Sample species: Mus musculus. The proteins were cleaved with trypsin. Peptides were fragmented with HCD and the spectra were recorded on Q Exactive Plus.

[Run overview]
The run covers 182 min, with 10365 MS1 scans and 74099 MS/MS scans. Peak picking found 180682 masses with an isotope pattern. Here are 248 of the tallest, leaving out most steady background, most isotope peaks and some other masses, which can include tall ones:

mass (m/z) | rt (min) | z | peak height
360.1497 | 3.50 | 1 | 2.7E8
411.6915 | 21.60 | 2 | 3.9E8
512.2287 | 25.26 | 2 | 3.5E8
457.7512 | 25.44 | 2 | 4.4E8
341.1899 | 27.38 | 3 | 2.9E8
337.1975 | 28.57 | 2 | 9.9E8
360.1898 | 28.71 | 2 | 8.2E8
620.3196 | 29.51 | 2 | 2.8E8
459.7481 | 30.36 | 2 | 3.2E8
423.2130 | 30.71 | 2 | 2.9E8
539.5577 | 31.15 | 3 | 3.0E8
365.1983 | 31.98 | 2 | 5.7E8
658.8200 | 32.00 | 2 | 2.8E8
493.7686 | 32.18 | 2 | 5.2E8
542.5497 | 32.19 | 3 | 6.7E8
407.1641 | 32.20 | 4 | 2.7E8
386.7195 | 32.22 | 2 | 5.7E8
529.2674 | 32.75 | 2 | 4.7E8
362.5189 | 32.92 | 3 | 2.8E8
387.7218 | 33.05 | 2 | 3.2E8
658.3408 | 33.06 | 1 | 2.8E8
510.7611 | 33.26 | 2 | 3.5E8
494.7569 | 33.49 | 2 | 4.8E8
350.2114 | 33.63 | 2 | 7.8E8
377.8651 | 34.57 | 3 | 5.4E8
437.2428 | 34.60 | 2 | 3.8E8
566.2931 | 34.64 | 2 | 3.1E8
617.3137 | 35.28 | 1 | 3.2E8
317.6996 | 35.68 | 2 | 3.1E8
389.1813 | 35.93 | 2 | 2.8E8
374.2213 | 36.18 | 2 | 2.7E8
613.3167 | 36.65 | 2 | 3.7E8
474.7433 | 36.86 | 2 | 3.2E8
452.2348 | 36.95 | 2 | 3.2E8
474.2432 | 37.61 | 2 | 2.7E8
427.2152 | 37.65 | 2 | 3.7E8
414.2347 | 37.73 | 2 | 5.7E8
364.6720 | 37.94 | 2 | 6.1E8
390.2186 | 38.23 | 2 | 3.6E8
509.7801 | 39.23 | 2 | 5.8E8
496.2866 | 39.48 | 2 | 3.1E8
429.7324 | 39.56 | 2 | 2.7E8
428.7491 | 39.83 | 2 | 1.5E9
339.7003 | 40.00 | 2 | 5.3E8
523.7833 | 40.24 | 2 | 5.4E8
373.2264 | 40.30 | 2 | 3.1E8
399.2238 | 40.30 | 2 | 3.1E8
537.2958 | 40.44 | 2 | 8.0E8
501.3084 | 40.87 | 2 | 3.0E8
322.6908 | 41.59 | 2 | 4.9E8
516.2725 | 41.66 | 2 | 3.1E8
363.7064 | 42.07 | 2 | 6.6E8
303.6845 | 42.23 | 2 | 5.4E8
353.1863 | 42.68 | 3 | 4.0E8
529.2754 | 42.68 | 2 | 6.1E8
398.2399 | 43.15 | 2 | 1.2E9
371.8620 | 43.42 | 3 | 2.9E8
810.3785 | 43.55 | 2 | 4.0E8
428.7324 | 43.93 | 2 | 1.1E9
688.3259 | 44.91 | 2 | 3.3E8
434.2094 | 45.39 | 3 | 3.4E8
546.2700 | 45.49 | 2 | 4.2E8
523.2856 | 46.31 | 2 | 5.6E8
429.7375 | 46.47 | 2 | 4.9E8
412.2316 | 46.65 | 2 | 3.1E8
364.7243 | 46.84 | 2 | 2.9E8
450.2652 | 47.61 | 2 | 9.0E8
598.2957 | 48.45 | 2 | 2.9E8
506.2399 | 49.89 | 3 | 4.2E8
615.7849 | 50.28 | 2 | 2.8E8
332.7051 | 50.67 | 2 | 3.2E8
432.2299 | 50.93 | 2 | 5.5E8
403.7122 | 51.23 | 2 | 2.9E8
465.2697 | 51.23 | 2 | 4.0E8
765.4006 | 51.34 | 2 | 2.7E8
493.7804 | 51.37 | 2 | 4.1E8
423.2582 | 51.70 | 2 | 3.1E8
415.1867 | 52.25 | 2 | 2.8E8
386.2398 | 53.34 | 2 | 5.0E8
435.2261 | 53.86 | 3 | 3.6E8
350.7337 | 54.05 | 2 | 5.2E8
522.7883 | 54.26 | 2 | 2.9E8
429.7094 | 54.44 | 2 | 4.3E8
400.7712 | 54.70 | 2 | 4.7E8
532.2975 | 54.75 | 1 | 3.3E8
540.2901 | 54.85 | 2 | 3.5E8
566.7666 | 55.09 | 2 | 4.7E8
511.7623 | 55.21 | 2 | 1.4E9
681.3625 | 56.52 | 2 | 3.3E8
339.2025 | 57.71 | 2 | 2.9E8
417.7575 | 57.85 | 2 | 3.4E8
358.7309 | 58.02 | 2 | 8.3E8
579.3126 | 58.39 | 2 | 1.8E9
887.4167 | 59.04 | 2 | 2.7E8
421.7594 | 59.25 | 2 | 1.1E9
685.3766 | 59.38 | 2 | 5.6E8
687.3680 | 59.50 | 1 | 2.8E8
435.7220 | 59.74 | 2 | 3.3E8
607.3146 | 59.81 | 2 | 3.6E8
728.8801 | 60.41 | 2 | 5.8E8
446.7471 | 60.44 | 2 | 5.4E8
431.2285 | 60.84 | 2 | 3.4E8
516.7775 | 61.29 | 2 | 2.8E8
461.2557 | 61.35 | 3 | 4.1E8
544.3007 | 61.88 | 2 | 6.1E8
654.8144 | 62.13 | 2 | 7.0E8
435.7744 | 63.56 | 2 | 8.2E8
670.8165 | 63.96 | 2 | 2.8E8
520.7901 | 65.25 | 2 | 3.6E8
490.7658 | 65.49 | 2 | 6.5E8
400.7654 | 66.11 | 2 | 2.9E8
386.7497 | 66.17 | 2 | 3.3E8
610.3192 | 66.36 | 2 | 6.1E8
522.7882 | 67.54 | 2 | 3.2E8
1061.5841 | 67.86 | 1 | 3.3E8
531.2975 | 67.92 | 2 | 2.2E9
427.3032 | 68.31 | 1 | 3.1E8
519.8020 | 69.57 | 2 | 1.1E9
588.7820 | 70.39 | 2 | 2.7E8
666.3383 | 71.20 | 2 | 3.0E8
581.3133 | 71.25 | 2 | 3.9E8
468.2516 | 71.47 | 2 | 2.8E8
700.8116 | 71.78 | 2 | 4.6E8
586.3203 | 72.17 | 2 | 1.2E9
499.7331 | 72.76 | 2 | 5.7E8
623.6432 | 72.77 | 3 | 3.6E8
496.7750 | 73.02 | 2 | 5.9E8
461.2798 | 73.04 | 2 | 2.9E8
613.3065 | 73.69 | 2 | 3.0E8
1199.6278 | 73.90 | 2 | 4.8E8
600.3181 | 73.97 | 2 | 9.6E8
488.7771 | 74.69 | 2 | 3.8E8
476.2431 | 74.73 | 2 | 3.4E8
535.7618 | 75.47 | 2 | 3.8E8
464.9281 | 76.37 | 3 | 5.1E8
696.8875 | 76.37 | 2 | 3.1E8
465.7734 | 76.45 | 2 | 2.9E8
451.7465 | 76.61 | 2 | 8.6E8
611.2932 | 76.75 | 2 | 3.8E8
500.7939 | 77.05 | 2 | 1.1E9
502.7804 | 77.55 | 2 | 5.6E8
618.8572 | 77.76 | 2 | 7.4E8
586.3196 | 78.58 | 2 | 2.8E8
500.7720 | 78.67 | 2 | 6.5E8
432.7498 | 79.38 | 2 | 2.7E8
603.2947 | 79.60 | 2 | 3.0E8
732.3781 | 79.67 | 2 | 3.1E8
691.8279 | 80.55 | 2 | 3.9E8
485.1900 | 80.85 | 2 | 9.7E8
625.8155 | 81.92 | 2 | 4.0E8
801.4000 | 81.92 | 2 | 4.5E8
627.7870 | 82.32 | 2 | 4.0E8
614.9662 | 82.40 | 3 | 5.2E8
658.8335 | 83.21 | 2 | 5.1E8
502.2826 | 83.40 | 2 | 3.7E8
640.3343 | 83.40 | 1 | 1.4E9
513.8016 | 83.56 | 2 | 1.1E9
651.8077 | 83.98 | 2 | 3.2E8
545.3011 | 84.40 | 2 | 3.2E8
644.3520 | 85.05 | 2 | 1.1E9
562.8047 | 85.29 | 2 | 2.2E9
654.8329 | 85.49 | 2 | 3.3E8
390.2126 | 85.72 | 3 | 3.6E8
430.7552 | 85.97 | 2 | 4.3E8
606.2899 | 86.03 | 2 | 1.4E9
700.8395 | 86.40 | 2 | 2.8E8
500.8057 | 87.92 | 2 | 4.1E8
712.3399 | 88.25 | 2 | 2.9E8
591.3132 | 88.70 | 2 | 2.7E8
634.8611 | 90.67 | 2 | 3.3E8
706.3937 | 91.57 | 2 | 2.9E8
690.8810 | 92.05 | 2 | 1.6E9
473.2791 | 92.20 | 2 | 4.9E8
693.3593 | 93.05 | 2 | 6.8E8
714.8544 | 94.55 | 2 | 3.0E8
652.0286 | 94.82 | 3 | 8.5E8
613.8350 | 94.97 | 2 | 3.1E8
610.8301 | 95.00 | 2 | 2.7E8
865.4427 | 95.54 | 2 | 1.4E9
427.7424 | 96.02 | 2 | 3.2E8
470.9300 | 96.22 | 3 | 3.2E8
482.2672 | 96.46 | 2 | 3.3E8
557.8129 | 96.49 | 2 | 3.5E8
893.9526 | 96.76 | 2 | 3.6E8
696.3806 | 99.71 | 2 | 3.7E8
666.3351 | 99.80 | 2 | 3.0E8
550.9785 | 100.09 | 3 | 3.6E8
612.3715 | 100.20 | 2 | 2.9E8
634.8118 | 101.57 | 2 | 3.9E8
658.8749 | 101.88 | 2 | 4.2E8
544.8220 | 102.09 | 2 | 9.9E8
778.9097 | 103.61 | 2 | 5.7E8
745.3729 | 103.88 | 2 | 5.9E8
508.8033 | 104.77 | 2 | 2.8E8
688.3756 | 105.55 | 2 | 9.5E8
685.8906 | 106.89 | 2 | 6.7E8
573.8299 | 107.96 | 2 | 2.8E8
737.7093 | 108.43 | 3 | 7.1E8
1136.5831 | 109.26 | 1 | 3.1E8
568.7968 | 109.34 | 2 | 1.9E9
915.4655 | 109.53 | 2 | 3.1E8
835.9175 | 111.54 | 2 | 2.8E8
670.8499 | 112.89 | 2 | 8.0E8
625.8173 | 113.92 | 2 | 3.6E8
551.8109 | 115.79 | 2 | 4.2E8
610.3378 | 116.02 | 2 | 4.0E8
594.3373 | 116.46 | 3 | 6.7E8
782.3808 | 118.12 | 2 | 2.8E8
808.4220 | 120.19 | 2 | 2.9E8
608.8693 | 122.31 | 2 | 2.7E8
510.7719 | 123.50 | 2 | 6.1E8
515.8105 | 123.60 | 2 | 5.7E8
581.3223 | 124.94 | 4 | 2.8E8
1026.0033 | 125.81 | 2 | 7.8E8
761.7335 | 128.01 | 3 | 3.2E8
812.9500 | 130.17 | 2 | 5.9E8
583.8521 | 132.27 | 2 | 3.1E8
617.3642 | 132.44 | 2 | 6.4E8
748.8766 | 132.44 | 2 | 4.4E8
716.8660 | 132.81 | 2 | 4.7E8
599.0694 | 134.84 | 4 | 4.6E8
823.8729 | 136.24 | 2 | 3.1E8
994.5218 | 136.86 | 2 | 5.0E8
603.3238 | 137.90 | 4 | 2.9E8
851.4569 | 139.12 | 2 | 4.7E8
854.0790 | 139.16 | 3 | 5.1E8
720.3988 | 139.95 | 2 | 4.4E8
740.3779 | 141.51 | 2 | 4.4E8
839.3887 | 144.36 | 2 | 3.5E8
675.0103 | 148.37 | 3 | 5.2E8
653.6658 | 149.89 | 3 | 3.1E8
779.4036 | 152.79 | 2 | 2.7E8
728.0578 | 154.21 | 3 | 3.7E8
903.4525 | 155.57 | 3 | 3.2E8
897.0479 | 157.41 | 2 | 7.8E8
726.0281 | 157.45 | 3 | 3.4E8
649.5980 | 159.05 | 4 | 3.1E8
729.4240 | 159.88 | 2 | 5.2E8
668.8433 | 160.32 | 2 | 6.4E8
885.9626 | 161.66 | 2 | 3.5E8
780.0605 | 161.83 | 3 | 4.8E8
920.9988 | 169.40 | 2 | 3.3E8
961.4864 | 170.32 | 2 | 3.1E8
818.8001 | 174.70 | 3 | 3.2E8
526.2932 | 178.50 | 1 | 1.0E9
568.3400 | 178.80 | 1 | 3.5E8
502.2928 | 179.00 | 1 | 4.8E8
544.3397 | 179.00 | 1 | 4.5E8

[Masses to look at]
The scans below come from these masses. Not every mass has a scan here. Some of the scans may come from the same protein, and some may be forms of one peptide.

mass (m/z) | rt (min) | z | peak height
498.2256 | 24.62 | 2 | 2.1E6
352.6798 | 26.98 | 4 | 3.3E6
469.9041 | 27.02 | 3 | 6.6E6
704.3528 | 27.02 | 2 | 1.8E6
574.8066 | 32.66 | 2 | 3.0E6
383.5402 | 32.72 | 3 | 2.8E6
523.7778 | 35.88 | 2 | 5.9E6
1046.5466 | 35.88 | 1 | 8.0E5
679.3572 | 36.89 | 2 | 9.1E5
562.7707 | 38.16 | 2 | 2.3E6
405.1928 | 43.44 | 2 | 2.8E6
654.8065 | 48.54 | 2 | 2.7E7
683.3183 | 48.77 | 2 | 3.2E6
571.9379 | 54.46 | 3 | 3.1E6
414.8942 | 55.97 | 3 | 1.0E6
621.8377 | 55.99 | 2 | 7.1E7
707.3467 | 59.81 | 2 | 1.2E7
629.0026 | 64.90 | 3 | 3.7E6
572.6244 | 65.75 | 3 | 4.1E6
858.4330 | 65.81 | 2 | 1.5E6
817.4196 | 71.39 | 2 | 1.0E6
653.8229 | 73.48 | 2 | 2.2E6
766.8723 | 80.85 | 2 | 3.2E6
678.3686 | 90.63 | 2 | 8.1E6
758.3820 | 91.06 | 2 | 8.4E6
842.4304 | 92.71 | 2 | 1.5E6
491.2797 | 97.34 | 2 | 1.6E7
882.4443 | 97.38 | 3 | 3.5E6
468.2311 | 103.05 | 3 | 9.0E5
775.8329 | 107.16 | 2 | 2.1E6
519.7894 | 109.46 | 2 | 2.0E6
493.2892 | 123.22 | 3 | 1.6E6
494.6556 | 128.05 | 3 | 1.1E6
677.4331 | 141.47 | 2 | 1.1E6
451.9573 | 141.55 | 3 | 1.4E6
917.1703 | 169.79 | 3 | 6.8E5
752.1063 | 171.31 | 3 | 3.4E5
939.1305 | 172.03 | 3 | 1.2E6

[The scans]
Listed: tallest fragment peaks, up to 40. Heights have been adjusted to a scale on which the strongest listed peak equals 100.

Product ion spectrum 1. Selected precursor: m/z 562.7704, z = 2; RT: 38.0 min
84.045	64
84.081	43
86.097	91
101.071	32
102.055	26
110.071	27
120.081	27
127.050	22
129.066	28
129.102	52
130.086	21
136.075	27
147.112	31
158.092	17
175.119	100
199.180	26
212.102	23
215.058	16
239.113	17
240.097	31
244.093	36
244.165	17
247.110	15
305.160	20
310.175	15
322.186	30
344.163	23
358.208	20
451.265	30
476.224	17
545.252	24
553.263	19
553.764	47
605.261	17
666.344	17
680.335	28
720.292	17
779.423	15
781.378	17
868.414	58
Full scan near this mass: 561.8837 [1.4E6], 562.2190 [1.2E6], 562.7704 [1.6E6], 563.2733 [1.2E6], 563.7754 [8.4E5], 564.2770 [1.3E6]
Potential peptides: {"QQSTNDYIR": "confident, 99%"}
Protein: CKLF-like MARVEL transmembrane domain-containing protein 4 (Cmtm4, Q8CJ61)
Fragment assignments: {"y1": 175.119, "Imm-L/I": 86.097, "Imm-Q-17": 84.045, "y7": 868.414, "precursor-18^2": 553.764, "a1": 101.071, "b2-17": 240.097, "y3": 451.265, "y5": 680.335, "Imm-Y": 136.075, "y1-17": 158.092, "b2-18": 239.113, "y6": 781.378}

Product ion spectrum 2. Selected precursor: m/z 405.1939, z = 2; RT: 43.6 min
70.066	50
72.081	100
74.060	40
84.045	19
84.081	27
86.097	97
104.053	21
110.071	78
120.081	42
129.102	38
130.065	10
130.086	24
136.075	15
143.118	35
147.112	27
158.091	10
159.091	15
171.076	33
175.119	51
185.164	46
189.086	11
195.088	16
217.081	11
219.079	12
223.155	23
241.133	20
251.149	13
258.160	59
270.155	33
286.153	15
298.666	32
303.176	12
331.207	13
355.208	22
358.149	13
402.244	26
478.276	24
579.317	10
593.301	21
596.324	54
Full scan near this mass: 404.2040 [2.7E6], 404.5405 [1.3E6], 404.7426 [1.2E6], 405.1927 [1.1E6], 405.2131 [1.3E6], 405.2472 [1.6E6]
Potential peptides: {"TDDFGVR": "confident, 99%"}
Protein: Sarcosine dehydrogenase, mitochondrial (Sardh, Q99LB7)
Fragment assignments: {"Imm-V": 72.081, "y1": 175.119, "Imm-F": 120.081, "a1": 74.060, "y4": 478.276, "y5": 593.301, "y3": 331.207, "a2": 189.086, "b2": 217.081, "y1-17": 158.091}

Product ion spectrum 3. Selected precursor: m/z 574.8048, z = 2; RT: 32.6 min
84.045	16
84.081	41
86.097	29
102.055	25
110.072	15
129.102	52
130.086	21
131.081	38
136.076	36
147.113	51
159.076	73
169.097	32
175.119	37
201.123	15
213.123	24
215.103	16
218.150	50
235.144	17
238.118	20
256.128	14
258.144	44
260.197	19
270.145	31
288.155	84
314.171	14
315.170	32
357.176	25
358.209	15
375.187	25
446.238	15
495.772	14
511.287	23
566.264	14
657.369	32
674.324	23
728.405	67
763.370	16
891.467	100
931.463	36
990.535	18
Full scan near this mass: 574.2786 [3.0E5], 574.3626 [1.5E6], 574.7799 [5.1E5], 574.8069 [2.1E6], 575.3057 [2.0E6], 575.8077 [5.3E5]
Potential peptides: {"SAVYAARPDAK": "confident, 99%"}
Protein: Alpha-adducin (Add1, Q9QYC0)
Fragment assignments: {"y8": 891.467, "b2": 159.076, "y7": 728.405, "y1-18": 129.102, "y1": 147.113, "y2": 218.150, "b3": 258.144, "Imm-K-17": 84.081, "a2": 131.081, "b9": 931.463, "Imm-Y": 136.076, "y3-18": 315.170, "y6": 657.369, "y1-17": 130.086, "y9": 990.535, "y2-17": 201.123, "y8^2": 446.238, "y9^2": 495.772}

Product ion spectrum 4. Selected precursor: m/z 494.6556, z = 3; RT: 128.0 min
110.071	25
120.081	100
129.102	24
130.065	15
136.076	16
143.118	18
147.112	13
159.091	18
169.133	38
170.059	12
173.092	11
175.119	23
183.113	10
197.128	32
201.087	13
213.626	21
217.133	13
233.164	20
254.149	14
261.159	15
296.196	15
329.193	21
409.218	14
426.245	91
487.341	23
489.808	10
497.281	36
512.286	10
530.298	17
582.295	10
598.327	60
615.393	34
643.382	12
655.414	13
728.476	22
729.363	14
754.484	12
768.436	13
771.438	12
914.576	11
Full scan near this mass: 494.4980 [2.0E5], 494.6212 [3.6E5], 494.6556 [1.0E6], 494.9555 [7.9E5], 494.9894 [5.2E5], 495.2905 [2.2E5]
Potential peptides: {"KNVLISVLQAIRK": "confident, 99%"}
Protein: Cytoplasmic FMR1-interacting protein 2 (Cyfip2, Q5SQX6)
Fragment assignments: {"y5": 615.393, "y1-18": 129.102, "y6": 728.476, "y1": 147.112, "b6": 655.414, "b7": 754.484, "y8": 914.576}

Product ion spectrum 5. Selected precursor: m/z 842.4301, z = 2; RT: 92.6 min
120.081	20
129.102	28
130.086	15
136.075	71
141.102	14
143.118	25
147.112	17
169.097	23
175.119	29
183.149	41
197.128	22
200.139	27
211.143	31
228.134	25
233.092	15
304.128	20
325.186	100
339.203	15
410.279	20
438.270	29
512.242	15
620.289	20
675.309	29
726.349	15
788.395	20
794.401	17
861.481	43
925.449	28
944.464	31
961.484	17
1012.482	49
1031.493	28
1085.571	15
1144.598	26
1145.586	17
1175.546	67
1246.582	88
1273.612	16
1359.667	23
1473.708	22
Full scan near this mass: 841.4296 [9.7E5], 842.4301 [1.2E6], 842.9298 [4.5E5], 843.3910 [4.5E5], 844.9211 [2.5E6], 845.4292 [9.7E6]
Potential peptides: {"PLNIAYSHIYSSYR": "confident, 99%"}
Protein: Cytoplasmic FMR1-interacting protein 2 (Cyfip2, Q5SQX6)
Fragment assignments: {"b3": 325.186, "y10": 1246.582, "Imm-Y": 136.075, "y9": 1175.546, "y8": 1012.482, "a2": 183.149, "b2": 211.143, "y1": 175.119, "y5": 675.309, "b4": 438.270, "y7": 925.449, "int. LN-28": 200.139, "int. LN": 228.134, "y11": 1359.667, "y12": 1473.708, "y6": 788.395, "y4": 512.242}

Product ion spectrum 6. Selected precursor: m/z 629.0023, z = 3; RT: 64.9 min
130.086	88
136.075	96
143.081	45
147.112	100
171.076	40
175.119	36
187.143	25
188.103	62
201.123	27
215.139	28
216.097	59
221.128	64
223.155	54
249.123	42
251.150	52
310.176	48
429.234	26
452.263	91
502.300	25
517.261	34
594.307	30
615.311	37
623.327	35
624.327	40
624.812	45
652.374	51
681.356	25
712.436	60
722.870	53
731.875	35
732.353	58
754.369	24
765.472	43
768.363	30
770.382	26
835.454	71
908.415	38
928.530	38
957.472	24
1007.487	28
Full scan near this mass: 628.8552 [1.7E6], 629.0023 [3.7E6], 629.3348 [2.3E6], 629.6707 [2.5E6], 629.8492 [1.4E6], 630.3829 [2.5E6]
Potential peptides: {"NTSSNRPLSPH[+57.0215]LTIYK": "possible, 40%"}
Protein: Succinate dehydrogenase cytochrome b560 subunit, mitochondrial (Sdhc, Q9CZB0), if the peptide is right
Fragment assignments: {"y1": 147.112, "Imm-Y": 136.075, "y1-17": 130.086, "y14^2": 835.454, "a2": 188.103, "b2": 216.097, "b13-18^2": 722.870, "y2": 310.176, "b11^2": 624.812, "y7": 928.530, "b13^2": 731.875, "precursor-17^3": 623.327, "int. LT": 215.139, "int. LS": 201.123, "b12^2": 681.356, "int. LT-28": 187.143, "b9": 957.472}

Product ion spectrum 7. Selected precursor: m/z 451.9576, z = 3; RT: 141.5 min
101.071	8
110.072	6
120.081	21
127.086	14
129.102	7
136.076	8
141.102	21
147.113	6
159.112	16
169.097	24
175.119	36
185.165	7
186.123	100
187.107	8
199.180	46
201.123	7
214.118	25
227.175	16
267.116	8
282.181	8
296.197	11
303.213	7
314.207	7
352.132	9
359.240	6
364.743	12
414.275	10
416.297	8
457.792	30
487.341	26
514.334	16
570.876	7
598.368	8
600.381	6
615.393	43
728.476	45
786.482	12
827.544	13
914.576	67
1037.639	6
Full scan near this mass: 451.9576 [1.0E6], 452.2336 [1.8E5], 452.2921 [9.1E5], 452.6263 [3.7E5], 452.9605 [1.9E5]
Compared with scan 4, the neutral mass is about 128.09 Da lighter. Shared peaks include scan 4's y1, y5, y6 and y8.
Potential peptides: {"NVLISVLQAIRK": "confident, 99%"}
Protein: Cytoplasmic FMR1-interacting protein 2 (Cyfip2, Q5SQX6)
Fragment assignments: {"a2": 186.123, "y8": 914.576, "int. LI-28": 199.180, "y6": 728.476, "y5": 615.393, "y8^2": 457.792, "b2": 214.118, "int. SV-18": 169.097, "int. LI": 227.175, "y9^2": 514.334, "int. SV-28": 159.112, "y7": 827.544, "y6^2": 364.743, "int. LIS-18": 296.197, "y7^2": 414.275, "int. SV": 187.107, "Imm-Q": 101.071, "y5-17": 598.368, "y3": 416.297, "y1-18": 129.102, "int. IS": 201.123, "int. LIS": 314.207, "y10^2": 570.876, "y2": 303.213, "y1": 147.113}

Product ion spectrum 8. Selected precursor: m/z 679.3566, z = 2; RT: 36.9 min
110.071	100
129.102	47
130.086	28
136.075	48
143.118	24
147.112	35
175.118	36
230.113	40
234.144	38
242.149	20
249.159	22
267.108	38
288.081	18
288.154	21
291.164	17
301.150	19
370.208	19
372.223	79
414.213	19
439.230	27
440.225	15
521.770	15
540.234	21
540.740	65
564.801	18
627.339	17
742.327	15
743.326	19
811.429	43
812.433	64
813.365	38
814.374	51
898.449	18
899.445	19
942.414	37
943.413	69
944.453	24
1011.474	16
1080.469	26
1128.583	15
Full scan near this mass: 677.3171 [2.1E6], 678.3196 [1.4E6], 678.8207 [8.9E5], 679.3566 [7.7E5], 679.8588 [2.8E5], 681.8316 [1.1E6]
Potential peptides: {"TQALSH[+57.0215]ASSAISK": "unlikely, 35%"}
Protein: Homer protein homolog 1 (Homer1, Q9Z2Y3), if the peptide is right
Fragment assignments: {"Imm-H": 110.071, "y1-18": 129.102, "b2": 230.113, "y2": 234.144, "y1": 147.112, "y1-17": 130.086, "y6-17^2": 288.154, "b3": 301.150, "y11^2": 564.801, "b10": 1011.474, "y11": 1128.583}

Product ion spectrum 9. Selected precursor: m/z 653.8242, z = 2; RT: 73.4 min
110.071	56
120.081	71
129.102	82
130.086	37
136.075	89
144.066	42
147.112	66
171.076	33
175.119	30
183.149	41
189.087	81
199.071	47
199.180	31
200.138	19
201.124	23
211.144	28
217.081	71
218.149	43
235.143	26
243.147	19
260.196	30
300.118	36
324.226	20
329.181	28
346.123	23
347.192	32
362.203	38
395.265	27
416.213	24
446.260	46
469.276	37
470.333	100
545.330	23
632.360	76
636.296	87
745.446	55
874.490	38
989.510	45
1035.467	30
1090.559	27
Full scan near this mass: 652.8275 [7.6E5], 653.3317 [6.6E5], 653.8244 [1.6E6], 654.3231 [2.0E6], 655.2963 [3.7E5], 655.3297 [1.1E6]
Potential peptides: {"DTTDELSVVEAK": "confident, 99%"}
Protein: Gap junction gamma-3 protein (Gjc3, Q921C1)
Fragment assignments: {"y1-18": 129.102, "a2": 189.087, "y6": 632.360, "b2": 217.081, "y1": 147.112, "y7": 745.446, "b2-18": 199.071, "y4": 446.260, "y9": 989.510, "y2": 218.149, "y8": 874.490, "y1-17": 130.086, "b3-18": 300.118, "y3": 347.192, "y3-18": 329.181, "y10": 1090.559, "y2-17": 201.124, "y5": 545.330, "int. TDE": 346.123, "y2-18": 200.138}

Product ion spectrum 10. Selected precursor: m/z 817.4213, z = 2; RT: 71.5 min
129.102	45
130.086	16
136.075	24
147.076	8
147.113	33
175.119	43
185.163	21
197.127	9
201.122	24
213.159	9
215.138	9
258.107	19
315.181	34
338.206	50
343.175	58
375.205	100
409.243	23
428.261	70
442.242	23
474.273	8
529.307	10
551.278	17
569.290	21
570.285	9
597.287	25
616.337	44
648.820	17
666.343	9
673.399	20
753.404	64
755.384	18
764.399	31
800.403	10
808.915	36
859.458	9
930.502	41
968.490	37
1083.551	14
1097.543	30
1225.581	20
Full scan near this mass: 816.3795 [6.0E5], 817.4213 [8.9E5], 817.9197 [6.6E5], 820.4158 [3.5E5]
Potential peptides: {"[-17.0265]-QLLAQESQHSTPVGR": "confident, 99%"}
Protein: Gap junction gamma-3 protein (Gjc3, Q921C1)
Fragment assignments: {"y4": 428.261, "y7": 753.404, "b3": 338.206, "y6": 616.337, "y1": 175.119, "y9": 968.490, "precursor-17^2": 808.915, "y10": 1097.543, "b4": 409.243, "y11": 1225.581, "int. QE": 258.107, "y12^2": 648.820, "y5": 529.307, "b6": 666.343, "a2": 197.127}

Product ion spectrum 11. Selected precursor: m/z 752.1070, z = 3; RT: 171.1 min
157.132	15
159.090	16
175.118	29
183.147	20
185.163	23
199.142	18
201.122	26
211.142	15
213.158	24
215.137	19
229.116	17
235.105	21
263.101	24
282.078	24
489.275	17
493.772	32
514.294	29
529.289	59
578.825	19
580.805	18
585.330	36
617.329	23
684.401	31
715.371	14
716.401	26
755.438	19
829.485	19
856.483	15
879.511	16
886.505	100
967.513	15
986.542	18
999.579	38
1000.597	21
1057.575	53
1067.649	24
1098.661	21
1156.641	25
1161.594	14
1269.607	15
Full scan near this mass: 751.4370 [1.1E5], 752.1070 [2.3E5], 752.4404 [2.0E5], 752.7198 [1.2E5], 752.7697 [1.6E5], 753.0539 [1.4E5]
Potential peptides: {"RLPGQYSLAAVVLGLVQSLNR": "confident, 99%"}
Protein: Adenylate cyclase type 8 (Adcy8, P97490)
Fragment assignments: {"y8": 886.505, "b10^2": 529.289, "b10": 1057.575, "b9^2": 493.772, "y1": 175.118, "int. SL": 201.122, "y6": 716.401, "b11": 1156.641, "int. VL": 213.158, "y5": 617.329, "int. VL-28": 185.163, "y10": 1098.661, "int. LP-28": 183.147, "y7": 829.485, "b11^2": 578.825, "b9": 986.542, "int. VV": 199.142, "y4": 489.275, "int. LP": 211.142}

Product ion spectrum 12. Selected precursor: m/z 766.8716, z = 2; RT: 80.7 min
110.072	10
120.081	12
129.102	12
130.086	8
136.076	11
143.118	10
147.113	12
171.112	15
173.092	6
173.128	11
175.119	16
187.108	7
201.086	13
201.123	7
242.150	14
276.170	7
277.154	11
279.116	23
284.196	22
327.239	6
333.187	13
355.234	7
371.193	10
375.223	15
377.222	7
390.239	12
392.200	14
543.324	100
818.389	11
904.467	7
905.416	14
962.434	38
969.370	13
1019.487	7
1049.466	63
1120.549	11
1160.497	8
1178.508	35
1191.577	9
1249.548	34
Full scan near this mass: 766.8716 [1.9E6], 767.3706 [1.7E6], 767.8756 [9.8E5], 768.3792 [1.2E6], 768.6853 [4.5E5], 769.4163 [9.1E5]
Potential peptides: {"LGIAESGSC[+57.0215]DPLGTR": "confident, 99%"}
Protein: Protein shisa-9 (Shisa9, Q9CZN4)
Fragment assignments: {"y5": 543.324, "y10": 1049.466, "y9": 962.434, "y11": 1178.508, "y12": 1249.548, "b3": 284.196, "y1": 175.119, "b2": 171.112, "int. GIA": 242.150, "y8": 905.416, "y3": 333.187, "int. AE": 201.086, "y7": 818.389, "int. GIAE": 371.193, "a2": 143.118, "y11-18": 1160.497, "y2": 276.170, "b4": 355.234, "a4": 327.239, "int. AE-28": 173.092}

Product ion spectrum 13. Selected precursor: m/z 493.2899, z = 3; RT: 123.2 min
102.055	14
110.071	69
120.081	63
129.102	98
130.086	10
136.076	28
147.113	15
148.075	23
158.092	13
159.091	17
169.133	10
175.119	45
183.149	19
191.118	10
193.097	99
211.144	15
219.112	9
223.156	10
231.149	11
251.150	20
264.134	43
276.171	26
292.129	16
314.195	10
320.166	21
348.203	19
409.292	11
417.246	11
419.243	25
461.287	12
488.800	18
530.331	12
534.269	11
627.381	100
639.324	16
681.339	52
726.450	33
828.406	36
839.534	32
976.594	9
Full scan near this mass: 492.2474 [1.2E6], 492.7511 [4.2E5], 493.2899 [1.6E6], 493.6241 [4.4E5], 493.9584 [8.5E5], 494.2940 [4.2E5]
Potential peptides: {"[+57.0215]-YAPLHLVPLIER": "likely, 70%"}
Protein: Cytoplasmic FMR1-interacting protein 2 (Cyfip2, Q5SQX6) (or a close relative), if the peptide is right
Fragment assignments: {"y5": 627.381, "a1": 193.097, "Imm-H": 110.071, "y1": 175.119, "a2": 264.134, "y6": 726.450, "y7": 839.534, "Imm-Y": 136.076, "int. APLH": 419.243, "b5^2": 320.166, "int. LH": 251.150, "int. PLH": 348.203, "int. PL-28": 183.149, "y8^2": 488.800, "b2": 292.129, "b5": 639.324, "int. PL": 211.144, "Imm-E": 102.055, "y1-17": 158.092, "int. PLHL": 461.287, "y4": 530.331, "y3": 417.246, "y5^2": 314.195, "int. LH-28": 223.156, "y8": 976.594}

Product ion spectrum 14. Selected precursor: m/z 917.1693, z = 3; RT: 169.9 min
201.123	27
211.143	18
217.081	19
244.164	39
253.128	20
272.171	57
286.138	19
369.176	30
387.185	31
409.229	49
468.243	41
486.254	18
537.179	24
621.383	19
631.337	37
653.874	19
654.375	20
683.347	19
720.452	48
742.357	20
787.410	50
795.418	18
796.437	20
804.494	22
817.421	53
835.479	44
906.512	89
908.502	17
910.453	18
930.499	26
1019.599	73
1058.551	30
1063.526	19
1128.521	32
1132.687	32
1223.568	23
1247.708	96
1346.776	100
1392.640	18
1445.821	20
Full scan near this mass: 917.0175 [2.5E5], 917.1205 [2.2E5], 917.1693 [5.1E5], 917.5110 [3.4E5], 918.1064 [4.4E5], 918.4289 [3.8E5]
Potential peptides: {"GEPLSVGTNGPLSLLAALQLWGTTQPK as its M+1 isotope": "possible, 45%", "GEPLSVGTN[+0.9840]GPLSLLAALQLWGTTQPK": "unlikely, 15%"}
The extra dalton could be deamidation or an isotope peak.
Protein: Disco-interacting protein 2 homolog A (Dip2a, Q8BWT5), if the peptide is right
Fragment assignments (top candidate): {"y7": 817.421, "y2": 244.164, "y6": 631.337, "y9": 1058.551, "y8": 930.499}

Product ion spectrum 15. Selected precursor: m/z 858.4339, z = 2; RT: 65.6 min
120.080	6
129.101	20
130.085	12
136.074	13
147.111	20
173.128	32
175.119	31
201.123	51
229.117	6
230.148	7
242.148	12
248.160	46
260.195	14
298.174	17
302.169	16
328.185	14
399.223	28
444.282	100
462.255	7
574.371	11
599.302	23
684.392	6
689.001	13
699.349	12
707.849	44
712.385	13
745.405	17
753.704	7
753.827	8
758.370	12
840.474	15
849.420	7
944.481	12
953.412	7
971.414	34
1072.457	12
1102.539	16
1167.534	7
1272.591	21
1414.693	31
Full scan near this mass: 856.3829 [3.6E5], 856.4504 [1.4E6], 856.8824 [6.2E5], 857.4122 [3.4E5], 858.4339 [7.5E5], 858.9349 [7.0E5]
Potential peptides: {"SLTPSQGTHTFDPVTK": "confident, 99%"}
Protein: AP-3 complex subunit mu-2 (Ap3m2, Q8R2R9)
Fragment assignments: {"y4": 444.282, "b2": 201.123, "y2": 248.160, "y13^2": 707.849, "a2": 173.128, "y13": 1414.693, "b4": 399.223, "b12": 1272.591, "y1-18": 129.101, "y1": 147.111, "int. PVT": 298.174, "y10": 1102.539, "b3": 302.169, "y14^2": 758.370, "y1-17": 130.085, "y8": 944.481, "precursor-18^2": 849.420, "y2-18": 230.148, "Imm-F": 120.080}

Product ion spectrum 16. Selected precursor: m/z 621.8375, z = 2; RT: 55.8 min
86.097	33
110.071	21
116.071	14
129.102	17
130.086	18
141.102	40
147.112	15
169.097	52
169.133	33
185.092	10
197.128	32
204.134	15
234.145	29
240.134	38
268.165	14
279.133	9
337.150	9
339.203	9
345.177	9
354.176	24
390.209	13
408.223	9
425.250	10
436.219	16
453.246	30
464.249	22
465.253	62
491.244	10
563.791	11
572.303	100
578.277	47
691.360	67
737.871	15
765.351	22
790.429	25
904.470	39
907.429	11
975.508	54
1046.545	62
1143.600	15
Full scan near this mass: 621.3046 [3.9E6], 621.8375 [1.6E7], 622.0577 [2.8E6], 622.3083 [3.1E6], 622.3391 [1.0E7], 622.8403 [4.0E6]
Potential peptides: {"VPAANVLSQESK": "confident, 99%"}
Protein: Isovaleryl-CoA dehydrogenase, mitochondrial (Ivd, Q9JHI5)
Fragment assignments: {"y11^2": 572.303, "y6": 691.360, "y10": 1046.545, "y9": 975.508, "int. PA": 169.097, "y5": 578.277, "int. PA-28": 141.102, "y8": 904.470, "int. PAA": 240.134, "a2": 169.133, "Imm-L/I": 86.097, "b2": 197.128, "b5": 453.246, "y2": 234.145, "y7": 790.429, "int. PAAN": 354.176, "y1-17": 130.086, "y1-18": 129.102, "b5-17": 436.219, "y11": 1143.600, "y1": 147.112, "b3": 268.165, "y11-17^2": 563.791, "a5": 425.250, "y4": 491.244, "b4": 339.203, "y3-18": 345.177}

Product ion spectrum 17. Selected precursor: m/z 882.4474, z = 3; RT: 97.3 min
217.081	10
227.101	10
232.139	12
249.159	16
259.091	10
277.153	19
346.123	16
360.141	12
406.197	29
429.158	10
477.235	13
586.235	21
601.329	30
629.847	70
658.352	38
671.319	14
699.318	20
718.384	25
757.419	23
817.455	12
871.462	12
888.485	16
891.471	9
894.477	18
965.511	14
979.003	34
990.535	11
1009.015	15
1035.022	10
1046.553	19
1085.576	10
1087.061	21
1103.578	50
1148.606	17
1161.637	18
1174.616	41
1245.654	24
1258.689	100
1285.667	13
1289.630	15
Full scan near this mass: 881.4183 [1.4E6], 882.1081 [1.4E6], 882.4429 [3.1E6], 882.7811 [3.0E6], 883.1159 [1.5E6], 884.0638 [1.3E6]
Potential peptides: {"GSTNLGVNQAGFTLHSAVYAARPDAK": "possible, 60%", "ISEETQPETEELPPVAHGVPITDR as its M+1 isotope": "unlikely, 15%"}
More than one sequence is compatible with the scan.
Protein: Alpha-adducin (Add1, Q9QYC0), if the peptide is right
Fragment assignments (top candidate): {"y21^2": 1087.061, "y11": 1148.606, "y19^2": 1009.015, "y12": 1285.667, "y9": 990.535, "y8": 891.471}
Likely interfering peptide: IYELAAGGTAVGTGLNTR, 2+, precursor 882.47. Ions: b2 277.153, b3 406.197, y7 718.384, y8 817.455, y9 888.485, b11 1046.553, b12 1103.578, y13 1174.616, y14 1245.654

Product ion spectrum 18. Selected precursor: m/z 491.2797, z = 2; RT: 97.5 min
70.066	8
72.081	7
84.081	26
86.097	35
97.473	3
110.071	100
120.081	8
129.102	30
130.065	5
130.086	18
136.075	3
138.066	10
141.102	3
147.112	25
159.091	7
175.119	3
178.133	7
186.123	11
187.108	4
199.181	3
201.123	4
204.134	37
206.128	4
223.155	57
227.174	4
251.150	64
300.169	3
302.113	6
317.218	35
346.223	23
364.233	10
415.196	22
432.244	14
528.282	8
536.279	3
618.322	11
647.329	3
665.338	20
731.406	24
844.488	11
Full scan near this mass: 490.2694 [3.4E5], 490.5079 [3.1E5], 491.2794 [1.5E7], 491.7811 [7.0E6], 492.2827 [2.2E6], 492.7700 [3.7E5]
Potential peptides: {"HLLWDLGK": "confident, 99%"}
Protein: Succinate dehydrogenase cytochrome b560 subunit, mitochondrial (Sdhc, Q9CZB0)
Fragment assignments: {"Imm-H": 110.071, "b2": 251.150, "a2": 223.155, "y2": 204.134, "Imm-L/I": 86.097, "y3": 317.218, "y1-18": 129.102, "Imm-K-17": 84.081, "y1": 147.112, "y6": 731.406, "b3-18": 346.223, "int. LWD": 415.196, "b5": 665.338, "y1-17": 130.086, "y4": 432.244, "y2-18": 186.123, "y5": 618.322, "y7": 844.488, "b3": 364.233, "int. LLWD": 528.282, "Imm-W": 159.091, "int. WD": 302.113, "int. LL": 227.174, "y2-17": 187.108, "int. LW": 300.169, "b5-18": 647.329, "int. LL-28": 199.181}

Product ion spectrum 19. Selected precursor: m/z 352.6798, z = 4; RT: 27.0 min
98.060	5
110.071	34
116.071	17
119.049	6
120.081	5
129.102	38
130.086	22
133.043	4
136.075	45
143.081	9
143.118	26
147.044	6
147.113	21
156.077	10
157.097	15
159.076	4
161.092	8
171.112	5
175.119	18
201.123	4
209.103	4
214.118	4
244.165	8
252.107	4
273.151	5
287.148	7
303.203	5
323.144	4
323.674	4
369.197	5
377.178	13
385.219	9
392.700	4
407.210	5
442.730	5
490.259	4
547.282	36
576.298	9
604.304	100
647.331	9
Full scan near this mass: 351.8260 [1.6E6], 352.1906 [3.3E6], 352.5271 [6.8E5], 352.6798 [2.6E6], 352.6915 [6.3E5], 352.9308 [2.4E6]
Potential peptides: {"STGGHALHAGSEGVK": "confident, 99%"}
Protein: Caskin-1 (Caskin1, Q6P9K8)
Fragment assignments: {"y1-18": 129.102, "Imm-H": 110.071, "y1-17": 130.086, "y1": 147.113, "y6": 576.298, "y7": 647.331, "a2": 161.092, "y11^3": 369.197, "y3": 303.203, "y13^3": 407.210, "int. GGHA": 323.144, "int. GGH": 252.107, "y8^2": 392.700}

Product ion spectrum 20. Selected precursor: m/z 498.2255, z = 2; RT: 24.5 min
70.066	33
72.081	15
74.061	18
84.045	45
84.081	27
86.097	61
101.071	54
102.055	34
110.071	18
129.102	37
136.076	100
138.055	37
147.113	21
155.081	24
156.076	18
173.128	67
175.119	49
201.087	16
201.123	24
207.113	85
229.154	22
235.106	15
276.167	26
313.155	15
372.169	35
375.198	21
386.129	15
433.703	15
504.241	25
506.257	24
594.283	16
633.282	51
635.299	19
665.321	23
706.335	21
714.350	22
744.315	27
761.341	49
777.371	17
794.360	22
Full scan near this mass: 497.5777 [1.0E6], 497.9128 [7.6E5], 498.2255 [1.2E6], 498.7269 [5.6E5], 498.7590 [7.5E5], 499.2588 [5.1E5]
Potential peptides: {"AYQEEAER": "confident, 99%"}
Protein: Homer protein homolog 1 (Homer1, Q9Z2Y3)
Fragment assignments: {"Imm-Y": 136.076, "a2": 207.113, "Imm-Q": 101.071, "y5": 633.282, "y6": 761.341, "y1": 175.119, "Imm-E-18": 84.045, "y6-18^2": 372.169, "Imm-E": 102.055, "y6-17": 744.315, "y4": 504.241, "y3": 375.198, "b2": 235.106}

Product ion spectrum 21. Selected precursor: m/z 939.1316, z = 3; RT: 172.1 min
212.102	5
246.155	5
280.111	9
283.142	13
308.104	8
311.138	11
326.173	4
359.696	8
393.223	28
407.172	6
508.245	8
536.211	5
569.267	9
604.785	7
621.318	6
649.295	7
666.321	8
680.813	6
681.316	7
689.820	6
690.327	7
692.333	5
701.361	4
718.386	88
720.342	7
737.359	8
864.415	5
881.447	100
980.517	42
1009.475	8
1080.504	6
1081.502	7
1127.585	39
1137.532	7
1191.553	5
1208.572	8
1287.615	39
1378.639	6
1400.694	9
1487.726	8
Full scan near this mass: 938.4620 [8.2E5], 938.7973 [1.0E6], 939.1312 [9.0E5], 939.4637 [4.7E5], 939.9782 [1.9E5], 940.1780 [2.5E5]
Potential peptides: no reliable match

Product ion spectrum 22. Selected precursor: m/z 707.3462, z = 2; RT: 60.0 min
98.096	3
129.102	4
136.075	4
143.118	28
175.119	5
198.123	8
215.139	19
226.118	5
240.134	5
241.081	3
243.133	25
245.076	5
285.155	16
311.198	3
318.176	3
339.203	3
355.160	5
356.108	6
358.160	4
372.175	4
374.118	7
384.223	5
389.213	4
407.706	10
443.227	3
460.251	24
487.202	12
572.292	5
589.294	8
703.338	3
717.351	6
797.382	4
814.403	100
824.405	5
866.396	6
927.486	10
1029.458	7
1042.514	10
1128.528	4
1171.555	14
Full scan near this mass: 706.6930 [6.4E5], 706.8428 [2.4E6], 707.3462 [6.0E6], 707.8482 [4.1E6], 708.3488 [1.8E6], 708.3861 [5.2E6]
Potential peptides: {"LEEDLPQEPTSR": "confident, 99%"}
Protein: Alpha-adducin (Add1, Q9QYC0)
Fragment assignments: {"y7": 814.403, "b2": 243.133, "y4": 460.251, "a2": 215.139, "y10": 1171.555, "b4": 487.202, "y8": 927.486, "y7^2": 407.706, "y9": 1042.514, "y5": 589.294, "int. PQ-28": 198.123, "int. EED": 374.118, "y6": 717.351, "int. EED-18": 356.108, "y1": 175.119, "int. PQE": 355.160, "int. PQ": 226.118, "int. ED": 245.076, "b3": 372.175, "y7-17": 797.382, "int. EDL": 358.160, "y4-17": 443.227, "int. LPQ": 339.203}

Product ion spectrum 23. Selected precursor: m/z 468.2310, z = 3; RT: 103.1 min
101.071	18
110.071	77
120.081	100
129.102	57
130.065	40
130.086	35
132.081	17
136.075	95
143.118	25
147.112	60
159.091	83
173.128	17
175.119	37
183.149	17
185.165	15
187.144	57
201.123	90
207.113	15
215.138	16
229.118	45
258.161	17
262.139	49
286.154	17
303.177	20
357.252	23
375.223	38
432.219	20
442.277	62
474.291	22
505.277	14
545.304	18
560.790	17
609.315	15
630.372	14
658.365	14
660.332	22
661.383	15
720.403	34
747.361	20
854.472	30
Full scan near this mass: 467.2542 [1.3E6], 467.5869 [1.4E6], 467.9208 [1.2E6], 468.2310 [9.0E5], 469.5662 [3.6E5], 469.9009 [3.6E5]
Potential peptides: {"DLEGQLSDLEQR": "confident, 99%"}
Protein: Homer protein homolog 1 (Homer1, Q9Z2Y3)
Fragment assignments: {"a2": 201.123, "b2": 229.118, "y1": 175.119, "y5": 660.332, "y3": 432.219, "y2": 303.177, "y6": 747.361, "Imm-Q": 101.071, "y4": 545.304, "y2-17": 286.154}

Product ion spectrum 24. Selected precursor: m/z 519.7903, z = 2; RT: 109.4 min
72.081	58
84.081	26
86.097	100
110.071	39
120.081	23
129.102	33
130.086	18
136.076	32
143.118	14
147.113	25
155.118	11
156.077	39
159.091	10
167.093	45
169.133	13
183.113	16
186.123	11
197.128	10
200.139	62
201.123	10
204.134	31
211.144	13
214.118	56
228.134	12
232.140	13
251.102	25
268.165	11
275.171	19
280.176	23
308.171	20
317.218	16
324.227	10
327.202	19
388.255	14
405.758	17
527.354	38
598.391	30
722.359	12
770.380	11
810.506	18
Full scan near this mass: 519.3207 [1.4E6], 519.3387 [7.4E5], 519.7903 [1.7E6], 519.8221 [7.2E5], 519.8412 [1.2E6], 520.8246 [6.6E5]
Potential peptides: {"H[+57.0215]LLWDLGK": "unlikely, 30%", "[+57.0215]-HLLWDLGK": "unlikely, 15%"}
The doubt is over which residue is modified.
Protein: Succinate dehydrogenase cytochrome b560 subunit, mitochondrial (Sdhc, Q9CZB0), if the peptide is right
Fragment assignments (top candidate): {"Imm-L/I": 86.097, "a1": 167.093, "Imm-H": 110.071, "y1-18": 129.102, "y2": 204.134, "Imm-K-17": 84.081, "y1": 147.113, "a2": 280.176, "b2": 308.171, "y1-17": 130.086, "y3": 317.218, "b5": 722.359, "y2-18": 186.123, "Imm-W": 159.091}

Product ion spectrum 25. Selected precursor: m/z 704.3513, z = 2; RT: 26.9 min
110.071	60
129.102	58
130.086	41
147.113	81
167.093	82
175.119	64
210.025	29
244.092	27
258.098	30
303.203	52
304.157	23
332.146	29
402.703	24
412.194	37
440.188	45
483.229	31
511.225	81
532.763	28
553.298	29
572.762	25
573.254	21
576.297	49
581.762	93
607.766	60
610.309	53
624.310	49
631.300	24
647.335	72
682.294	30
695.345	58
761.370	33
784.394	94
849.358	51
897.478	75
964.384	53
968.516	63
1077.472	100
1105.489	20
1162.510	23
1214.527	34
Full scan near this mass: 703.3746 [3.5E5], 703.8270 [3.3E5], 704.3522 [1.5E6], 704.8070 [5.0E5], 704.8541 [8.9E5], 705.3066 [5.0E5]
The same neutral mass as scan 19, at another charge and at about the same time. Recurring here: scan 19's y1, y3, y6 and y7.
Potential peptides: {"STGGHALHAGSEGVK": "confident, 99%"}
Protein: Caskin-1 (Caskin1, Q6P9K8)
Fragment assignments: {"y8": 784.394, "b13^2": 581.762, "y1": 147.113, "b6": 511.225, "y9": 897.478, "y7": 647.335, "y10": 968.516, "Imm-H": 110.071, "precursor-18^2": 695.345, "y1-18": 129.102, "y13^2": 610.309, "y3": 303.203, "b7": 624.310, "y6": 576.297, "b5": 440.188, "y1-17": 130.086, "a5": 412.194, "b8": 761.370, "a6": 483.229, "b13-18^2": 572.762, "b14^2": 631.300, "b13": 1162.510, "b12": 1105.489}

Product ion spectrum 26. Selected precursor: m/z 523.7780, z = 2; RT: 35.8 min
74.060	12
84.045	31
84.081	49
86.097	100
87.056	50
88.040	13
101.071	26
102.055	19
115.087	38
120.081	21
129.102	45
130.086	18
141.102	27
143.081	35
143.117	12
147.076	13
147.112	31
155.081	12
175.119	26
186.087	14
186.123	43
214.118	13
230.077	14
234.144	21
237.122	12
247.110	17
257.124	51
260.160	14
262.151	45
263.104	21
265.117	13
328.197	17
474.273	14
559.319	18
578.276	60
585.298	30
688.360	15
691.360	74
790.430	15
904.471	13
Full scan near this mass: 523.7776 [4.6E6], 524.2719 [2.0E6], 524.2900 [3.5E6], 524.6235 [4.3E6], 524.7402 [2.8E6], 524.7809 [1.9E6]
Compared with scan 16, the neutral mass is about 196.12 Da lighter. Shared peaks include scan 16's y1, y2, y5, y6, y7 and y8. Shifted by that mass: that scan's b4 to 143.081 (b2 here), b5 to 257.124 (b3 here).
Potential peptides: {"AANVLSQESK": "confident, 99%"}
Protein: Isovaleryl-CoA dehydrogenase, mitochondrial (Ivd, Q9JHI5)
Fragment assignments: {"Imm-L/I": 86.097, "y6": 691.360, "y5": 578.276, "b3": 257.124, "Imm-N": 87.056, "Imm-K-17": 84.081, "y1-18": 129.102, "int. NV-28": 186.123, "a2": 115.087, "b2": 143.081, "Imm-E-18": 84.045, "y1": 147.112, "Imm-Q": 101.071, "y2": 234.144, "Imm-E": 102.055, "y1-17": 130.086, "y7": 790.430, "int. AN": 186.087, "int. NV": 214.118, "y8": 904.471}

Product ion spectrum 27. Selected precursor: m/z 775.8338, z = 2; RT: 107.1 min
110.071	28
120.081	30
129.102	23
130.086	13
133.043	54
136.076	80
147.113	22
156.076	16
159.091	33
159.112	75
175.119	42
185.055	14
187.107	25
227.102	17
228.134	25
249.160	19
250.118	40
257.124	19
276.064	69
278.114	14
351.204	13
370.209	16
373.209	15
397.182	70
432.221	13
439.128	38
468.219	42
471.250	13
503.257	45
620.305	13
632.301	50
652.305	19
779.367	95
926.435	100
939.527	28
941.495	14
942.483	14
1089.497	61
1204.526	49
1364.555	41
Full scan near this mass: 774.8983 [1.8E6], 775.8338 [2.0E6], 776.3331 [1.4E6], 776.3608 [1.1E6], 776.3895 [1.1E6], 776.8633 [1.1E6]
Potential peptides: {"SVC[+57.0215]DYFFEAQER": "confident, 99%"}
Protein: AP-3 complex subunit mu-2 (Ap3m2, Q8R2R9)
Fragment assignments: {"y7": 926.435, "y6": 779.367, "Imm-Y": 136.076, "a2": 159.112, "int. C[+57.0215]D": 276.064, "y8": 1089.497, "Imm-C(cam)": 133.043, "y5": 632.301, "y9": 1204.526, "y4": 503.257, "y1": 175.119, "y10": 1364.555, "int. C[+57.0215]DY": 439.128, "Imm-F": 120.081, "b2": 187.107, "y3": 432.221}

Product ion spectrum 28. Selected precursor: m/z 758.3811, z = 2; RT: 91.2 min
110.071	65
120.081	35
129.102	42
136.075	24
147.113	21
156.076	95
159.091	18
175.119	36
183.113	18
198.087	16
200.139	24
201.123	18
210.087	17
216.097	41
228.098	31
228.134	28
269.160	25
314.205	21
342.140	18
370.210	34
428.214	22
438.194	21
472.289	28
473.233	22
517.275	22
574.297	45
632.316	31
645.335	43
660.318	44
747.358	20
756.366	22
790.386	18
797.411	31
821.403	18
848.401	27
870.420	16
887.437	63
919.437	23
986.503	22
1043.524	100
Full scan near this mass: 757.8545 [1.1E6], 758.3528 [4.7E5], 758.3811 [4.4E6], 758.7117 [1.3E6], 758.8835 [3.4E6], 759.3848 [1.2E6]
Potential peptides: {"GSTNLGVNQAGFTLH": "confident, 99%"}
Protein: Alpha-adducin (Add1, Q9QYC0)
Fragment assignments: {"y10": 1043.524, "y1": 156.076, "Imm-H": 110.071, "y8": 887.437, "y5": 574.297, "y6": 645.335, "int. TN": 216.097, "Imm-F": 120.081, "y3": 370.210, "b3-18": 228.098, "int. NL": 228.134, "y2": 269.160, "int. NL-28": 200.139, "y4": 517.275, "y7-17": 756.366, "b5": 473.233, "y9": 986.503, "b4-18": 342.140, "int. TN-18": 198.087}

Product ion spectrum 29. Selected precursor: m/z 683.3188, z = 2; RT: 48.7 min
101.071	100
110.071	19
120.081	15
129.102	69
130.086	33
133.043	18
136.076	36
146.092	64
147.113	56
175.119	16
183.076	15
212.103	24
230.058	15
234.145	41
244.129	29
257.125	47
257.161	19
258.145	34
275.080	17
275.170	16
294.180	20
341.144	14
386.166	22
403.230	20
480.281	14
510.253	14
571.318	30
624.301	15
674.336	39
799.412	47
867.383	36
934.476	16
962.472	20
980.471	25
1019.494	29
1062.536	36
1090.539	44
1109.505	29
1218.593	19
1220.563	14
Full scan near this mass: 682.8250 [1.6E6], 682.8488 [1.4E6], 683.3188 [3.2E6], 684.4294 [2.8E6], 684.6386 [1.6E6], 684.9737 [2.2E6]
Potential peptides: {"[+57.0215]-AQEIDQTNDFK": "likely, 70%"}
Protein: Isovaleryl-CoA dehydrogenase, mitochondrial (Ivd, Q9JHI5), if the peptide is right
Fragment assignments: {"a1": 101.071, "y1-18": 129.102, "y1": 147.113, "b2": 257.125, "y7": 867.383, "y1-17": 130.086, "y9": 1109.505, "y8": 980.471, "b3": 386.166, "y2": 294.180, "y8-18": 962.472, "Imm-F": 120.081, "y5": 624.301, "y10-17": 1220.563}

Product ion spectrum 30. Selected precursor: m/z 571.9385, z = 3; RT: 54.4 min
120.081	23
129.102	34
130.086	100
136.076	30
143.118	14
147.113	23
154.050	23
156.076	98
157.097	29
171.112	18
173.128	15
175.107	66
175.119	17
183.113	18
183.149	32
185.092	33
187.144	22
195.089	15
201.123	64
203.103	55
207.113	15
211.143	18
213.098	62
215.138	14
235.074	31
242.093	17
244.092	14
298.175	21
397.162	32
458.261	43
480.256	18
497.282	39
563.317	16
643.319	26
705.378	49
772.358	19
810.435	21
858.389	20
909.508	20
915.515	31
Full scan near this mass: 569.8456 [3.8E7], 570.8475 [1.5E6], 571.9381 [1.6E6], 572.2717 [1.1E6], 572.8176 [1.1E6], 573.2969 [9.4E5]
Potential peptides: unassigned

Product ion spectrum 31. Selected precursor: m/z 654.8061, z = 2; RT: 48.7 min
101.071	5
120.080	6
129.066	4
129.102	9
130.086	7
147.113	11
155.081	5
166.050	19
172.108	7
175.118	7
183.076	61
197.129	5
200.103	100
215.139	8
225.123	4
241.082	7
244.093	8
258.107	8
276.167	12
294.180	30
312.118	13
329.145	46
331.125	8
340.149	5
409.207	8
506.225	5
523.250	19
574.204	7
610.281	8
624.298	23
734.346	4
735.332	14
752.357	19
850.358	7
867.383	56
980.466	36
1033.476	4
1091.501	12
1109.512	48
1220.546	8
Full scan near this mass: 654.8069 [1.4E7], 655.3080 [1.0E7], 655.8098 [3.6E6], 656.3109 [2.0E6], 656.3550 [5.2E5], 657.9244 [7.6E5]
Potential peptides: {"AQEIDQTNDFK": "confident, 99%"}
Protein: Isovaleryl-CoA dehydrogenase, mitochondrial (Ivd, Q9JHI5)
Fragment assignments: {"b2": 200.103, "b2-17": 183.076, "y7": 867.383, "y9": 1109.512, "b3": 329.145, "y8": 980.466, "y2": 294.180, "y5": 624.298, "y4": 523.250, "y6": 752.357, "y6-17": 735.332, "b3-17": 312.118, "y9-18": 1091.501, "y1": 147.113, "y1-18": 129.102, "int. DQ": 244.093, "y10-17": 1220.546, "y10-18^2": 610.281, "y3": 409.207, "int. QE": 258.107, "int. TND": 331.125, "y7-17": 850.358, "y1-17": 130.086, "a2": 172.108, "Imm-F": 120.080, "Imm-Q": 101.071, "y4-17": 506.225, "y6-18": 734.346}

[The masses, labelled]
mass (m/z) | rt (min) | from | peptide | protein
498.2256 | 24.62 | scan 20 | AYQEEAER | Homer1
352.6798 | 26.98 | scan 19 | STGGHALHAGSEGVK | Caskin1
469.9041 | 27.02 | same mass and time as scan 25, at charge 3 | STGGHALHAGSEGVK | Caskin1
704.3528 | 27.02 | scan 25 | STGGHALHAGSEGVK | Caskin1
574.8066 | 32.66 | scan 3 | SAVYAARPDAK | Add1
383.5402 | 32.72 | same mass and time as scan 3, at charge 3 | SAVYAARPDAK | Add1
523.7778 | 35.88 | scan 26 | AANVLSQESK | Ivd
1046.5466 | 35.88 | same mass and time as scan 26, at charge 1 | AANVLSQESK | Ivd
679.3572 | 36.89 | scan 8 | TQALSH[+57.0215]ASSAISK (only a guess) | Homer1, if the peptide is right
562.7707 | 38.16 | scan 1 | QQSTNDYIR | Cmtm4
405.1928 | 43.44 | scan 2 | TDDFGVR | Sardh
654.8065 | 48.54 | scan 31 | AQEIDQTNDFK | Ivd
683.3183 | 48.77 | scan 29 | [+57.0215]-AQEIDQTNDFK (uncertain) | Ivd, if the peptide is right
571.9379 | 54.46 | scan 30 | unlabelled | -
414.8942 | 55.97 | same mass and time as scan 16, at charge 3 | VPAANVLSQESK | Ivd
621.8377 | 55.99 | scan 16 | VPAANVLSQESK | Ivd
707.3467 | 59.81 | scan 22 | LEEDLPQEPTSR | Add1
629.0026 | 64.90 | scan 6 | NTSSNRPLSPH[+57.0215]LTIYK (only a guess) | Sdhc, if the peptide is right
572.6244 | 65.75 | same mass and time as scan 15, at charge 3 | SLTPSQGTHTFDPVTK | Ap3m2
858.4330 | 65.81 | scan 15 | SLTPSQGTHTFDPVTK | Ap3m2
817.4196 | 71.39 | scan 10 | [-17.0265]-QLLAQESQHSTPVGR | Gjc3
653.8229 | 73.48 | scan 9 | DTTDELSVVEAK | Gjc3
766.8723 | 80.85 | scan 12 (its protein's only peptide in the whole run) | LGIAESGSC[+57.0215]DPLGTR | Shisa9 (rests on one peptide)
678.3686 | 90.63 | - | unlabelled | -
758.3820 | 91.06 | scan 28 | GSTNLGVNQAGFTLH | Add1
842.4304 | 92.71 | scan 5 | PLNIAYSHIYSSYR | Cyfip2
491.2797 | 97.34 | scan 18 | HLLWDLGK | Sdhc
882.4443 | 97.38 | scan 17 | GSTNLGVNQAGFTLHSAVYAARPDAK (uncertain) | Add1, if the peptide is right
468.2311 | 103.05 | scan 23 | DLEGQLSDLEQR | Homer1
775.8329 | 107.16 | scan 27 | SVC[+57.0215]DYFFEAQER | Ap3m2
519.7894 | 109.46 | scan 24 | H[+57.0215]LLWDLGK (only a guess) | Sdhc, if the peptide is right
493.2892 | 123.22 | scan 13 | [+57.0215]-YAPLHLVPLIER (uncertain) | Cyfip2 (or a close relative), if the peptide is right
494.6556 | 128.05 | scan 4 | KNVLISVLQAIRK | Cyfip2
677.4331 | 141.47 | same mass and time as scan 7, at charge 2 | NVLISVLQAIRK | Cyfip2
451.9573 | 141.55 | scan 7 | NVLISVLQAIRK | Cyfip2
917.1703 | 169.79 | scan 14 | GEPLSVGTNGPLSLLAALQLWGTTQPK as its M+1 isotope (only a guess) | Dip2a, if the peptide is right
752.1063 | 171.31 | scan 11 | RLPGQYSLAAVVLGLVQSLNR | Adcy8
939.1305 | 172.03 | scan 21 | unlabelled | -

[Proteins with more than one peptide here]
- Scans 3, 22 and 28: 3 peptides of Alpha-adducin (Add1, Q9QYC0). These scans cover residues 210-235 and 618-629 of its 735 residues. Scan 17 may belong here too.
- Scans 4, 5 and 7: 3 peptides of Cytoplasmic FMR1-interacting protein 2 (Cyfip2, Q5SQX6). These scans cover residues 503-515 and 892-905 of its 1253 residues. Scan 13 may belong here too.
- Scans 9 and 10: 2 peptides of Gap junction gamma-3 protein (Gjc3, Q921C1). These scans cover residues 19-33 and 255-266 of its 269 residues.
- Scans 15 and 27: 2 peptides of AP-3 complex subunit mu-2 (Ap3m2, Q8R2R9). These scans cover residues 27-38 and 322-337 of its 418 residues.
- Scans 16, 26 and 31: 3 peptides of Isovaleryl-CoA dehydrogenase, mitochondrial (Ivd, Q9JHI5). These scans cover residues 66-76 and 261-272 of its 424 residues. Scan 29 may belong here too.
- Scans 20 and 23: 2 peptides of Homer protein homolog 1 (Homer1, Q9Z2Y3). These scans cover residues 229-236 and 312-323 of its 366 residues. Scan 8 may belong here too.